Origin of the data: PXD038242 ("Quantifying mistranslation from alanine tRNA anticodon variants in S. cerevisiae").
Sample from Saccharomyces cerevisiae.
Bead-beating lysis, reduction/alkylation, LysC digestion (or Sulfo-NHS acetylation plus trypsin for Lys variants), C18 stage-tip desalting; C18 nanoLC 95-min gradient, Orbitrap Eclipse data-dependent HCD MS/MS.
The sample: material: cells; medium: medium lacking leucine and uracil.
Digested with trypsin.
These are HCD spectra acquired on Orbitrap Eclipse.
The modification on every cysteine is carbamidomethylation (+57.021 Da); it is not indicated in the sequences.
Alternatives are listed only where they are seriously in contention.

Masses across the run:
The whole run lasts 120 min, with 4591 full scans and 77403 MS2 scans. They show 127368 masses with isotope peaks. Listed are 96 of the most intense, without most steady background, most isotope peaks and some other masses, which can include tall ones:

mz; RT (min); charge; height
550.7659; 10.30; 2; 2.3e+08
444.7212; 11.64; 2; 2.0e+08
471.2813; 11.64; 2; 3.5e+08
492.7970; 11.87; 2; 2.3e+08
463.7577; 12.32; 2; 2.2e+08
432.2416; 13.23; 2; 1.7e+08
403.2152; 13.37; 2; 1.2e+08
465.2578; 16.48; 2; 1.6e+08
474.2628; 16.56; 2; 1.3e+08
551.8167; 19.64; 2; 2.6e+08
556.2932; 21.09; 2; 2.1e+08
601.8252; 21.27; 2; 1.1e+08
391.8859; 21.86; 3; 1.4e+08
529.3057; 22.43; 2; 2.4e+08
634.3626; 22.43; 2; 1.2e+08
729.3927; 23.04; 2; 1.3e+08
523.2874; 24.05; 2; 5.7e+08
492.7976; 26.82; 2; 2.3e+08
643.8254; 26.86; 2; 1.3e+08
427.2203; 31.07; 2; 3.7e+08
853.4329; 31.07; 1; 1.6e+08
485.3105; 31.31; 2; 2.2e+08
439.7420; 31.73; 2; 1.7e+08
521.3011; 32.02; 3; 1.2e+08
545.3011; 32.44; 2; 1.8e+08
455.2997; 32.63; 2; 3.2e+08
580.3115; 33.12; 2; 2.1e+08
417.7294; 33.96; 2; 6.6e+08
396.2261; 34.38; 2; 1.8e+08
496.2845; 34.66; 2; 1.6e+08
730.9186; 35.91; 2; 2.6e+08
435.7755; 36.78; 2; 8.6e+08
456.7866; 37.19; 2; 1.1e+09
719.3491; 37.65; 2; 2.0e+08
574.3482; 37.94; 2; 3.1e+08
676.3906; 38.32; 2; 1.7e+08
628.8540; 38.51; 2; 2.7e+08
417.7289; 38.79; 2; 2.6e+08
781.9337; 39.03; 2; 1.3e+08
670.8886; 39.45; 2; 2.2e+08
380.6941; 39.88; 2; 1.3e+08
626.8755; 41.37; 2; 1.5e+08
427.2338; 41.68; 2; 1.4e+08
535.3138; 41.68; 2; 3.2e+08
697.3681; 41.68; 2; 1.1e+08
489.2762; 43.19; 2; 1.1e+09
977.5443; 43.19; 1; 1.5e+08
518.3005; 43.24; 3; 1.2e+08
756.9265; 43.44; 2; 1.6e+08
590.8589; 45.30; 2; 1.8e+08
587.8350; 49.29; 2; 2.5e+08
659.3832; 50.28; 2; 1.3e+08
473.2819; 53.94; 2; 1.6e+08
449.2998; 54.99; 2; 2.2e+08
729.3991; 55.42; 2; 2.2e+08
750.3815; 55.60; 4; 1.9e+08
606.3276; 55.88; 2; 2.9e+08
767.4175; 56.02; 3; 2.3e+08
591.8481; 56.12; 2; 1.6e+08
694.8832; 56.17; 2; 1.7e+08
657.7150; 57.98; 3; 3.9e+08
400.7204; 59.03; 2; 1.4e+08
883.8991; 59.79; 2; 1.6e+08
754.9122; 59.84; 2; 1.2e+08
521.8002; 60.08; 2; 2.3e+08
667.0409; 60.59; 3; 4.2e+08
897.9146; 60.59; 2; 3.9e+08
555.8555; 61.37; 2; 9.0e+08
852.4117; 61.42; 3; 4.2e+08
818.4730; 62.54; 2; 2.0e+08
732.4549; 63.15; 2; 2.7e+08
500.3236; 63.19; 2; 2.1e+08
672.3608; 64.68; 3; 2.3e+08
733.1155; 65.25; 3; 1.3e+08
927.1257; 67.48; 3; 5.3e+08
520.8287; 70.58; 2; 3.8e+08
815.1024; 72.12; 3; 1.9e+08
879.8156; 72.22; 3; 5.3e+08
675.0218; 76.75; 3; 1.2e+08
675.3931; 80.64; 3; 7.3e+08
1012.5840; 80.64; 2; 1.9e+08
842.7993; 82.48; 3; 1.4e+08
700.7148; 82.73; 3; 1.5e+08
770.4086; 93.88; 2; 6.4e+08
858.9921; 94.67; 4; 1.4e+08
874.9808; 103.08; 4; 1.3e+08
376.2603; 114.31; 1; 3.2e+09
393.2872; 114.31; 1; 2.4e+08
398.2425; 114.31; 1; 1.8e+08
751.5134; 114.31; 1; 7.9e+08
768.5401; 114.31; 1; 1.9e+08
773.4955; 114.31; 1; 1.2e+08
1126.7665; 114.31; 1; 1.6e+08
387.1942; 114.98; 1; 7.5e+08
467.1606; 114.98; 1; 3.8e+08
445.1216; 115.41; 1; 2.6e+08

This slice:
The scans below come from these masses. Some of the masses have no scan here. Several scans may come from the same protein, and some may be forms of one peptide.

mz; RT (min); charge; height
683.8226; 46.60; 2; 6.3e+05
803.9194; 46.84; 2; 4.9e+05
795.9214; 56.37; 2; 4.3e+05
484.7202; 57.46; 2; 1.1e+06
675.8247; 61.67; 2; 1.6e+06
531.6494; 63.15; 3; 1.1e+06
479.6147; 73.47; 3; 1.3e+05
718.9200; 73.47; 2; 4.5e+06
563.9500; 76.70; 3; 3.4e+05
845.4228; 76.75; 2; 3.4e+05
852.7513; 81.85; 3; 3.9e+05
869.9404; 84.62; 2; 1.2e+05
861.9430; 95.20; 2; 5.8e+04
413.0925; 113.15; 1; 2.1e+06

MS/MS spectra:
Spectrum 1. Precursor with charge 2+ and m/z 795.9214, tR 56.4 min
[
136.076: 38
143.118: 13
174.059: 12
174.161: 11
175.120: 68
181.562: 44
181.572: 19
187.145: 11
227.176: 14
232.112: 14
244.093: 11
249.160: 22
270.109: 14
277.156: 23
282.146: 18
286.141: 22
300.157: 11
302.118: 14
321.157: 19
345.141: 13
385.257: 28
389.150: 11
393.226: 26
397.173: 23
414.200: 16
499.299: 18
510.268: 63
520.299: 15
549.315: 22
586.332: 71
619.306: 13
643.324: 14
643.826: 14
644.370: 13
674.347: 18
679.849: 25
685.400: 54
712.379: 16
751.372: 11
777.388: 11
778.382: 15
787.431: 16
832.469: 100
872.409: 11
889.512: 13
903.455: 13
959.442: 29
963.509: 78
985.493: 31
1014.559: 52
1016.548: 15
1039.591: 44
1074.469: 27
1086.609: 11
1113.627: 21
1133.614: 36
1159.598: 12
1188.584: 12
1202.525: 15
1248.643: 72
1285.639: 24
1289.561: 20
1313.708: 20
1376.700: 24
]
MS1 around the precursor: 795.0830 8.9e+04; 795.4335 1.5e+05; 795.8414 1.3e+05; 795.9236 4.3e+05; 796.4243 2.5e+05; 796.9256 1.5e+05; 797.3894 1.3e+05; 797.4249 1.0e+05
Assignments:
y1 +R	175.120
y3 +PI	385.257
y4 +N	499.299
y5 +S	586.332
y6 +V	685.400
y7 +F	832.469
y8 +M	963.509
y9 +K(ac)	1133.614
y10 +D	1248.643
y11 +Q	1376.700
y11-18^2+	679.849
b10-18	1188.584
a2	187.145
internal-TQD	345.141
internal-QDK(ac)	414.200
K(ac) immonium	143.118
Putative peptide: ITQDK(ac)MFVSNPIR
Confidence: firm

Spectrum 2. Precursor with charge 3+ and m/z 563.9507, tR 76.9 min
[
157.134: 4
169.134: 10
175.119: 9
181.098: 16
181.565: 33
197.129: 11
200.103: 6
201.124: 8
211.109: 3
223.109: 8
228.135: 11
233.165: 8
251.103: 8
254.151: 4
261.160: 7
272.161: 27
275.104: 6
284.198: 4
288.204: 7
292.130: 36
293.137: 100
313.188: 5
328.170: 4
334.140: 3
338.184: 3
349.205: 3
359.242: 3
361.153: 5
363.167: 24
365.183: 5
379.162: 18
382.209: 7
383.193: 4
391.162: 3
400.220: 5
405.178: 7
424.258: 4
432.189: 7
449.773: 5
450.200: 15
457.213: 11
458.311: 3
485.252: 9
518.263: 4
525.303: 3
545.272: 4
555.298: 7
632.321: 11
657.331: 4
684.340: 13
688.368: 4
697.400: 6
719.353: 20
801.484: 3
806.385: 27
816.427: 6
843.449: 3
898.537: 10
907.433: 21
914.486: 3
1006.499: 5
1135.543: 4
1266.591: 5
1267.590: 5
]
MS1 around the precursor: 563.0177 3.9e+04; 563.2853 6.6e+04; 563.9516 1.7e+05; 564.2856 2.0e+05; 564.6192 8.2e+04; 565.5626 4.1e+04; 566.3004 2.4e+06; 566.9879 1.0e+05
Assignments:
y1 +R	175.119
y2 +Y	338.184
y3 +F	485.252
y4 +F	632.321
y5 +S	719.353
y6 +S	806.385
y7 +T	907.433
y8 +V	1006.499
y9 +E	1135.543
y10 +M	1266.591
b2 +GK(ac)	228.135
b4 +PV	424.258
b5 +M	555.298
b6 +E	684.340
b2-17	211.109
internal-PVM	328.170
internal-PVME	457.213
internal-PVMEVT	657.331
y10 iso1	1267.590
Putative peptide: GK(ac)PVMEVTSSFFYR
Confidence: good
Other candidates: (ac)-GKPVMEVTSSFFYR, speculative
Same sequence; the site is what is uncertain.

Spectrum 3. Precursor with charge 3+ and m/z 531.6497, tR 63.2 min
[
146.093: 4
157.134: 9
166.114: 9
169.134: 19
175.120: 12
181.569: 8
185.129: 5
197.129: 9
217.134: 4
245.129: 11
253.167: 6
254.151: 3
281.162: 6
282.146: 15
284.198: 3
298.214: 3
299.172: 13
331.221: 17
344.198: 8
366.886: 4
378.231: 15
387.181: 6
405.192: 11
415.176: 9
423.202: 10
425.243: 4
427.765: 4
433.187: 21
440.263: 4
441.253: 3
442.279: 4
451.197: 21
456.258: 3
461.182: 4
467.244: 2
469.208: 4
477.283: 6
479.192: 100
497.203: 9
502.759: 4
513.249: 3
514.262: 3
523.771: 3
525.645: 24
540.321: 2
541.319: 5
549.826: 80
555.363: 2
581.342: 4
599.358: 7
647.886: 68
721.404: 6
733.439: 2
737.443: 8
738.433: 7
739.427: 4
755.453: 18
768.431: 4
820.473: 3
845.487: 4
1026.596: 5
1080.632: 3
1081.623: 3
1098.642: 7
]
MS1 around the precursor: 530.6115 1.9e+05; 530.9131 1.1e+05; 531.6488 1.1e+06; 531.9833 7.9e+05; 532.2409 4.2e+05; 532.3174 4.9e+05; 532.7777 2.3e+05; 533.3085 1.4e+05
Assignments:
y1 +R	175.120
y2 +R	331.221
y2^2+	166.114
y6	755.453
y6^2+	378.231
y7^2+ +V	427.765
y9 +PF	1098.642
y9^2+	549.826
y10^2+ +V	599.358
y11^2+ +P	647.886
b2 +QK(ac)	299.172
y4-18	541.319
y6-18	737.443
y6-17	738.433
y9-18	1080.632
y9-17	1081.623
b2-18	281.162
b2-17	282.146
b4-18	477.283
b6-18	721.404
b7-18	820.473
prec-18^3+	525.645
internal-PV-28	169.134
internal-PV	197.129
internal-PF-28	217.134
internal-PF	245.129
internal-VPF	344.198
internal-PVLD	425.243
internal-PVPF	441.253
internal-PVPFV	540.321
internal-PVLDR	581.342
Putative peptide: QK(ac)PVPFVPVLDRR
Confidence: firm

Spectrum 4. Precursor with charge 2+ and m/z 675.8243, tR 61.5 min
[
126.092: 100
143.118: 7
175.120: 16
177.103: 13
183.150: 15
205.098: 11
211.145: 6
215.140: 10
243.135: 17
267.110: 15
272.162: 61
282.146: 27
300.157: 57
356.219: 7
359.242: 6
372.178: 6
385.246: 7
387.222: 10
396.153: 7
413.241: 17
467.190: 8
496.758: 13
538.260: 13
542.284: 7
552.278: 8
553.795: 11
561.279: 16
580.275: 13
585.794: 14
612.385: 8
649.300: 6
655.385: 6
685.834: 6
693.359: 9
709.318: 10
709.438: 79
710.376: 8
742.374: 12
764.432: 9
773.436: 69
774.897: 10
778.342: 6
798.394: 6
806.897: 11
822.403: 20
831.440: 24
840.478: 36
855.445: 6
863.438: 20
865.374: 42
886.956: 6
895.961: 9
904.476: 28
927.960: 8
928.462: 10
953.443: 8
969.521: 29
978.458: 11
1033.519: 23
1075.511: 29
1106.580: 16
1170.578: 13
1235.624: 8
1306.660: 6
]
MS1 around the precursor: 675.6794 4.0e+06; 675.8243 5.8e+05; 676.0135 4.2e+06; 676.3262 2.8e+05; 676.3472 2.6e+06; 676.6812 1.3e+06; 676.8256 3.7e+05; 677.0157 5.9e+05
Assignments:
y1 +R	175.120
y5	649.300
y6 +E	778.342
y7 +S	865.374
y8 +I	978.458
y9 +P	1075.511
y9^2+	538.260
b2 +GF	205.098
a2	177.103
Putative peptide: GFAPISEVMEDR
Confidence: good

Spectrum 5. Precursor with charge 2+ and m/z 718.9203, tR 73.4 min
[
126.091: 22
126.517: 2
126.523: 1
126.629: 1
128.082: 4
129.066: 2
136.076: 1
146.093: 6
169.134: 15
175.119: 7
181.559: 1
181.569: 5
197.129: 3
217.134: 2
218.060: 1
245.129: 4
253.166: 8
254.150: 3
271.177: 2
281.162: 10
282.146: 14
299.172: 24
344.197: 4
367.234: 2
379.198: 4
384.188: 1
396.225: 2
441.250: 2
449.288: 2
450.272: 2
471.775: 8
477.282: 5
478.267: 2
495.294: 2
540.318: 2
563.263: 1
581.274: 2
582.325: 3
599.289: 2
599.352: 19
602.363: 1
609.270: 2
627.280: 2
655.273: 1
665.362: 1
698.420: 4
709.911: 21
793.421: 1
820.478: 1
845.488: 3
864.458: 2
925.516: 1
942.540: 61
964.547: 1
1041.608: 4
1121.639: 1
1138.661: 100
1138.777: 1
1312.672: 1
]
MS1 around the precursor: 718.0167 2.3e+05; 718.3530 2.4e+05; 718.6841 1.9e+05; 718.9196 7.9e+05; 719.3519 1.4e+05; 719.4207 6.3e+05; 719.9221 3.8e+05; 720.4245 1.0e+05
Against scan 3, the neutral mass is about 156.10 Da lighter. The peaks in common include that scan's b2 and y1. Shifted by that mass, divided by the ion's charge: scan 3's y6 to 599.352 (y5 here), y9 to 942.540 (y8 here), y9^2+ to 471.775 (y8^2+ here).
Assignments:
y1 +R	175.119
y5	599.352
y6 +V	698.420
y7 +F	845.488
y8 +P	942.540
y8^2+	471.775
y9 +V	1041.608
y10 +P	1138.661
b2 +QK(ac)	299.172
b3 +P	396.225
b4 +V	495.294
y5-17	582.325
y8-17	925.516
y10-17	1121.639
b2-18	281.162
b2-17	282.146
b3-17	379.198
b4-18	477.282
b4-17	478.267
b7-18	820.478
a2	271.177
prec-18^2+	709.911
internal-PV-28	169.134
internal-PV	197.129
internal-PF-28	217.134
internal-PF	245.129
internal-VPF	344.197
internal-K(ac)PV	367.234
internal-PVPF	441.250
internal-PVPFV	540.318
K(ac)-17 immonium	126.091
Putative peptide: QK(ac)PVPFVPVLDR
Confidence: firm

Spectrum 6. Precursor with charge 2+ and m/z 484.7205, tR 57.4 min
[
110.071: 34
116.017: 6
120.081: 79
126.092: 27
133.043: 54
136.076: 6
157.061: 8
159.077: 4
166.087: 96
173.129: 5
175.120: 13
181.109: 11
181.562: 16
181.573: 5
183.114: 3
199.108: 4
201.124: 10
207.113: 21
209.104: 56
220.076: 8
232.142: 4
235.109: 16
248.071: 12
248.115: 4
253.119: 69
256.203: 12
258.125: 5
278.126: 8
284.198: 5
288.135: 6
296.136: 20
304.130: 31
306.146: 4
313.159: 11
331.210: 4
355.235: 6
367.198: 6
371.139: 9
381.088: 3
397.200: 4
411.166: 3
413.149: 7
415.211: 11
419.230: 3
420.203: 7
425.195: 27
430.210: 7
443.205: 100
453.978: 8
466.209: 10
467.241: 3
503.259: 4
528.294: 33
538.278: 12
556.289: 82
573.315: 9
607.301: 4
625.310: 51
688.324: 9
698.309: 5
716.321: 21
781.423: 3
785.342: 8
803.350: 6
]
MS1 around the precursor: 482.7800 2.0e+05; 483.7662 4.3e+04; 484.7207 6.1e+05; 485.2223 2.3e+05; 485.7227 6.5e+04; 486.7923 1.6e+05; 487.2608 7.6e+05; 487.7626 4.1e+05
Assignments:
y1 +F	166.087
y2 +S	253.119
y3 +C	413.149
b2 +HA	209.104
b3 +S	296.136
b4 +F	443.205
b5 +L	556.289
b6 +C	716.321
b7 +S	803.350
y2-18	235.109
b3-18	278.126
b4-18	425.195
b5-18	538.278
b6-18	698.309
b7-18	785.342
a2	181.109
a4	415.211
a5	528.294
a6	688.324
internal-AS	159.077
internal-CS-28	220.076
internal-CS	248.071
internal-ASF-18	288.135
internal-ASF	306.146
internal-ASFL	419.230
H immonium	110.071
F immonium	120.081
C(cam) immonium	133.043
Putative peptide: HASFLCSF
Confidence: firm

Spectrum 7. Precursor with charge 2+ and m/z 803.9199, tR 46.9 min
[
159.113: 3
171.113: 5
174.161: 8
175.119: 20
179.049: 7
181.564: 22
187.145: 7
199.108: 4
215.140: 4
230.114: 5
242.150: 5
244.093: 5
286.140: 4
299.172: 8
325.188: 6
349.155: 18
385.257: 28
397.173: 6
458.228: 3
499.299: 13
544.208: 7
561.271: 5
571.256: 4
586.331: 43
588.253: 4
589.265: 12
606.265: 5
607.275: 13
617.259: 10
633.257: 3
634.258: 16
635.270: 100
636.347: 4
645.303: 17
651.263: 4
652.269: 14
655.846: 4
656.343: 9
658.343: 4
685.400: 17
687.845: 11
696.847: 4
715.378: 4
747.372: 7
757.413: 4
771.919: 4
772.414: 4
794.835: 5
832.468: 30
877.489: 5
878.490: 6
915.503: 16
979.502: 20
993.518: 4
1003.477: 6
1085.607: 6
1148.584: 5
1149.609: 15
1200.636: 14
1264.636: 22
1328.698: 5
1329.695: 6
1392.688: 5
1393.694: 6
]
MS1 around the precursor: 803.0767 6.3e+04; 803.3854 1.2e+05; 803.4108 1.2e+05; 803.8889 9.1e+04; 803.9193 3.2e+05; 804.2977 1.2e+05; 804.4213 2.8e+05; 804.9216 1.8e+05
Against scan 1, the neutral mass is about 16.00 Da heavier. The peaks in common include that scan's y1, y3, y4, y5, y6 and y7. Shifted by that mass: that scan's y8 to 979.502, y9 to 1149.609, y10 to 1264.636, y11 to 1392.688.
Assignments:
y1 +R	175.119
y3 +PI	385.257
y4 +N	499.299
y5 +S	586.331
y6 +V	685.400
y7 +F	832.468
y8 +M(ox)	979.502
y9 +K(ac)	1149.609
y10 +D	1264.636
y11 +Q	1392.688
y11^2+	696.847
y12^2+ +T	747.372
b2 +IT	215.140
b4 +QD	458.228
y8-64	915.503
y9-64	1085.607
y10-64	1200.636
y11-64	1328.698
y11-18^2+	687.845
y12-64^2+	715.378
b3-18	325.188
a2	187.145
prec-64^2+	771.919
prec-64^2+ iso1	772.414
y11-64 iso1	1329.695
y11 iso1	1393.694
Putative peptide: ITQDK(ac)M(ox)FVSNPIR
Confidence: firm

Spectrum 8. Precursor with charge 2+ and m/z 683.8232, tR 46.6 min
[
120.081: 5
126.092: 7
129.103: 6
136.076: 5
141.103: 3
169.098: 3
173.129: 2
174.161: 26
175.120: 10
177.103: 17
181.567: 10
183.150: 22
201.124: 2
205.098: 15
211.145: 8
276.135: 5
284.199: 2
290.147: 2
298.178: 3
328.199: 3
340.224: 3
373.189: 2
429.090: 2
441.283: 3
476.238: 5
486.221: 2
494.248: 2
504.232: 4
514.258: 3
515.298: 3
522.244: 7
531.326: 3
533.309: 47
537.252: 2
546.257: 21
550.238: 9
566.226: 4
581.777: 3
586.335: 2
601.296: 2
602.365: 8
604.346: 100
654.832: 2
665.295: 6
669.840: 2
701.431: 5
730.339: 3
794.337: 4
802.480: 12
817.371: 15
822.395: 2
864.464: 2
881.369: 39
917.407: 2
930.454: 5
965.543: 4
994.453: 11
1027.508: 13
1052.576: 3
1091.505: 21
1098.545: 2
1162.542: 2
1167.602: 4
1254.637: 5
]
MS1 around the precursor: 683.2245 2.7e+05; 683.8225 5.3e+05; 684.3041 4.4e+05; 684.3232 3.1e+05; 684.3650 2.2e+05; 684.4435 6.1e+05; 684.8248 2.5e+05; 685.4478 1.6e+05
Compared with scan 4, the neutral mass is about 16.00 Da heavier. The peaks in common include scan 4's b2 and y1. Shifted by that mass: that scan's y5 to 665.295, y6 to 794.337, y7 to 881.369, y8 to 994.453, y9 to 1091.505.
Assignments:
y1 +R	175.120
y2 +D	290.147
y4 +M(ox)E	566.226
y5 +V	665.295
y6 +E	794.337
y7 +S	881.369
y8 +I	994.453
y9 +P	1091.505
y9^2+	546.257
y10 +A	1162.542
y10^2+	581.777
b2 +GF	205.098
b3 +A	276.135
b4 +P	373.189
y5-64	601.296
y6-64	730.339
y7-64	817.371
y8-64	930.454
y9-64	1027.508
y9-64^2+	514.258
y9-18^2+	537.252
y10-64	1098.545
a2	177.103
internal-PIS	298.178
F immonium	120.081
Putative peptide: GFAPISEVM(ox)EDR
Confidence: firm

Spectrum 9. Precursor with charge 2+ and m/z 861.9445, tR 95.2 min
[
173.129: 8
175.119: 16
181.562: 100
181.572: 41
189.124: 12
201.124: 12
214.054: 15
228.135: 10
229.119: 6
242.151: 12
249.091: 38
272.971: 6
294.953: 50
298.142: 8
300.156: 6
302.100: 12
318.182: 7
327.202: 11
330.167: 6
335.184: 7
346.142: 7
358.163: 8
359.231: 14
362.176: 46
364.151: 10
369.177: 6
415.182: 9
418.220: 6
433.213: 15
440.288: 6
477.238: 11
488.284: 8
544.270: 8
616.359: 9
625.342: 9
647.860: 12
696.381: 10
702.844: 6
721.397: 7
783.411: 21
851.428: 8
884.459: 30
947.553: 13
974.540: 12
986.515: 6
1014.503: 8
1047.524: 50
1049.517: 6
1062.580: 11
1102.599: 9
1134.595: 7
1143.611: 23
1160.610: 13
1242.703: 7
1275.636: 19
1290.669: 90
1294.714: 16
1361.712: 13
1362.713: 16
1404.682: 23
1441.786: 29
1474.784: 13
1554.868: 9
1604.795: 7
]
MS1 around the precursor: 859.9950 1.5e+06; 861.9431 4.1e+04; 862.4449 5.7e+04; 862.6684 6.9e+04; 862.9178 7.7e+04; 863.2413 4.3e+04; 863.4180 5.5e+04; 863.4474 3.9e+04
Assignments:
y1 +R	175.119
y3 +GW	418.220
y5 +VV	616.359
y8 +FAI	947.553
y9 +D	1062.580
y11 +PM	1290.669
y12 +A	1361.712
y13 +L	1474.784
b2 +TM(ox)	249.091
b3 +L	362.176
b4 +A	433.213
y14-17	1604.795
y12 iso1	1362.713
Putative peptide: TM(ox)LAPMDFAIVVGWR
Confidence: firm

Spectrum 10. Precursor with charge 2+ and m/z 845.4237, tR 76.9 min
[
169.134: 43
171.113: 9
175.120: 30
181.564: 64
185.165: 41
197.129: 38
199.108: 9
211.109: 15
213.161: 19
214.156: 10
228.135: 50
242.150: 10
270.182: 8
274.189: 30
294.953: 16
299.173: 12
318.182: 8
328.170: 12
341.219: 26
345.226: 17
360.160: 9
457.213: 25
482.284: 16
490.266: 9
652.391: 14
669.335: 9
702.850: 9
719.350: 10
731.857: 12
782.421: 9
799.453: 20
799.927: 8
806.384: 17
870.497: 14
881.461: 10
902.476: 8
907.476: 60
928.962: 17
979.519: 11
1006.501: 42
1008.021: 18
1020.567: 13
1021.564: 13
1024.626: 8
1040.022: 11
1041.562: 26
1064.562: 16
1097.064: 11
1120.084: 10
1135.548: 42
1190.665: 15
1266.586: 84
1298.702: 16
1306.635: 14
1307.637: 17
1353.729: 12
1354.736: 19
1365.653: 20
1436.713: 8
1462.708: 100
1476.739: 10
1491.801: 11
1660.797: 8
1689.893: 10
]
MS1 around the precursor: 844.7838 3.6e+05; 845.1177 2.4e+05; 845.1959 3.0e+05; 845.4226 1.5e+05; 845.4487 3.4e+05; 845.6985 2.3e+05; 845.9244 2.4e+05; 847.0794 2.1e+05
Same neutral mass as scan 2, in a different charge state and at about the same time. Recurring here: that scan's b2, y1, y5, y6, y8, y9 and y10.
Assignments:
y1 +R	175.120
y5	719.350
y6 +S	806.384
y8 +VT	1006.501
y9 +E	1135.548
y10 +M	1266.586
y11 +V	1365.653
y12 +P	1462.708
y12^2+	731.857
b2 +GK(ac)	228.135
b2-17	211.109
internal-PVM	328.170
internal-VME	360.160
internal-PVME	457.213
Putative peptide: GK(ac)PVMEVTSSFFYR
Confidence: firm

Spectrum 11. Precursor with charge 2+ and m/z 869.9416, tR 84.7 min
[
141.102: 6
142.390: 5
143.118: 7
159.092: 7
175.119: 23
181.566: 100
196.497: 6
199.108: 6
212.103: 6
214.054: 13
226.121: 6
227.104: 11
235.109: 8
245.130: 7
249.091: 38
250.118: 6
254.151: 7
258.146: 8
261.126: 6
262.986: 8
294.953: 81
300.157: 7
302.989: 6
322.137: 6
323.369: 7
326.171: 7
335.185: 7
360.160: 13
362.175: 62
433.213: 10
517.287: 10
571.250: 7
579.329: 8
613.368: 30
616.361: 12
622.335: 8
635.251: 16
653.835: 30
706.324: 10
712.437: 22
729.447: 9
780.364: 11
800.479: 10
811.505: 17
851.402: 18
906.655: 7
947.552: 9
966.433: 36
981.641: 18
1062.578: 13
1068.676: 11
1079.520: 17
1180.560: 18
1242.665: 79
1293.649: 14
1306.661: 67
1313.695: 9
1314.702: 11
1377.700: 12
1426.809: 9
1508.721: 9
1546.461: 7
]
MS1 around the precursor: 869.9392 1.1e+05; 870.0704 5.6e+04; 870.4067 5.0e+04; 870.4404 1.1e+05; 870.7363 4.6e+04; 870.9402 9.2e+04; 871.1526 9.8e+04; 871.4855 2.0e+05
Relative to scan 9, this peptide measures about 15.99 Da heavier. Shared peaks include that scan's b2, b3, b4, y1, y5, y8 and y9. Shifted by that mass: that scan's y11 to 1306.661, y12 to 1377.700.
Assignments:
y1 +R	175.119
y4 +VGW	517.287
y5 +V	616.361
y6 +I	729.447
y7 +A	800.479
y8 +F	947.552
y9 +D	1062.578
y11 +PM(ox)	1306.661
y11^2+	653.835
y12 +A	1377.700
b2 +TM(ox)	249.091
b3 +L	362.175
b4 +A	433.213
y11-64	1242.665
y12-64	1313.695
W immonium	159.092
y12-64 iso1	1314.702
Putative peptide: TM(ox)LAPM(ox)DFAIVVGWR
Confidence: firm

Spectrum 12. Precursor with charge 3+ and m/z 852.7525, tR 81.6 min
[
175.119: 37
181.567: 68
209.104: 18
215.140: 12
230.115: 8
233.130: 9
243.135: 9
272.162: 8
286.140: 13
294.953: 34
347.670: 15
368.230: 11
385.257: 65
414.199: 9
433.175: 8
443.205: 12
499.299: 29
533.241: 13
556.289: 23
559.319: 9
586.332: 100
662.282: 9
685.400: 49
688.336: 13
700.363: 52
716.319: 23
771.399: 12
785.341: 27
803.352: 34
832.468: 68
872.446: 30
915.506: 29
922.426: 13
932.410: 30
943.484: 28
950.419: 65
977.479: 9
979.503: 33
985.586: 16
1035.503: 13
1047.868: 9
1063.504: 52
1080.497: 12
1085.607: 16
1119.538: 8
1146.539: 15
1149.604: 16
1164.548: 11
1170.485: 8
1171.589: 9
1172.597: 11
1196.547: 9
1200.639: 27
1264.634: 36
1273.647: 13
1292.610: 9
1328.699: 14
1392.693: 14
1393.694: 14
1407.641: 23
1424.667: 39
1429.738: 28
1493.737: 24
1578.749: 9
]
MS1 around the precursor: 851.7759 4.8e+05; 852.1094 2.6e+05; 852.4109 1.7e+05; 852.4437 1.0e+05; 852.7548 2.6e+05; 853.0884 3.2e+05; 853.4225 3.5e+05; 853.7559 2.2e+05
Compared with scan 7, the neutral mass is about 949.41 Da heavier. Shared peaks include that scan's y4, y5, y6, y7, y8, y9, y10 and y11. Moved by the same mass: that scan's b2 to 1164.548 (b10 here), b4 to 1407.641 (b12 here).
Assignments:
y1 +R	175.119
y3 +PI	385.257
y4 +N	499.299
y5 +S	586.332
y6 +V	685.400
y7 +F	832.468
y8 +M(ox)	979.503
y9 +K(ac)	1149.604
y10 +D	1264.634
y11 +Q	1392.693
y12 +T	1493.737
b2 +HA	209.104
b4 +SF	443.205
b5 +L	556.289
b6 +C	716.319
b7 +S	803.352
b8 +F	950.419
b9 +I	1063.504
b10 +T	1164.548
b11 +Q	1292.610
b12 +D	1407.641
y3-17	368.230
y8-64	915.506
y9-64	1085.607
y10-64	1200.639
y11-64	1328.699
y11-17^2+	688.336
y12-64	1429.738
b7-18	785.341
b8-18	932.410
b10-18	1146.539
a8	922.426
a9	1035.503
internal-IT	215.140
internal-TQ	230.115
internal-DK(ac)	286.140
internal-QDK(ac)	414.199
internal-DK(ac)M(ox)	433.175
y11 iso1	1393.694
Putative peptide: HASFLCSFITQDK(ac)M(ox)FVSNPIR
Confidence: firm

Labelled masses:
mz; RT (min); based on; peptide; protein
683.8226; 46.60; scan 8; GFAPISEVM(ox)EDR; FAS1
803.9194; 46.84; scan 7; ITQDK(ac)M(ox)FVSNPIR; FAS1
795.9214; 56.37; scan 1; ITQDK(ac)MFVSNPIR; FAS1
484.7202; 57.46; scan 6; HASFLCSF; FAS1
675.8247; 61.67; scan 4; GFAPISEVMEDR; FAS1
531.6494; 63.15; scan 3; QK(ac)PVPFVPVLDRR; FAS1
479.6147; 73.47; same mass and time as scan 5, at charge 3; QK(ac)PVPFVPVLDR; FAS1
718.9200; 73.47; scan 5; QK(ac)PVPFVPVLDR; FAS1
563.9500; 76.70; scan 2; GK(ac)PVMEVTSSFFYR (site uncertain); FAS1
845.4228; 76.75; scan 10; GK(ac)PVMEVTSSFFYR; FAS1
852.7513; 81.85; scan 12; HASFLCSFITQDK(ac)M(ox)FVSNPIR; FAS1
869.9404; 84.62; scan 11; TM(ox)LAPM(ox)DFAIVVGWR; FAS1
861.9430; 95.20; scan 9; TM(ox)LAPMDFAIVVGWR; FAS1
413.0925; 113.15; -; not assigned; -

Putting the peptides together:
- Scans 1, 2, 3, 4, 5, 6, 7, 8, 9, 10, 11 and 12: 8 peptides of Fatty acid synthase subunit beta (FAS1, P07149). These scans cover residues 1012-1024, 1151-1171, 1247-1258, 1318-1332 and 1400-1413 of its 2051 residues.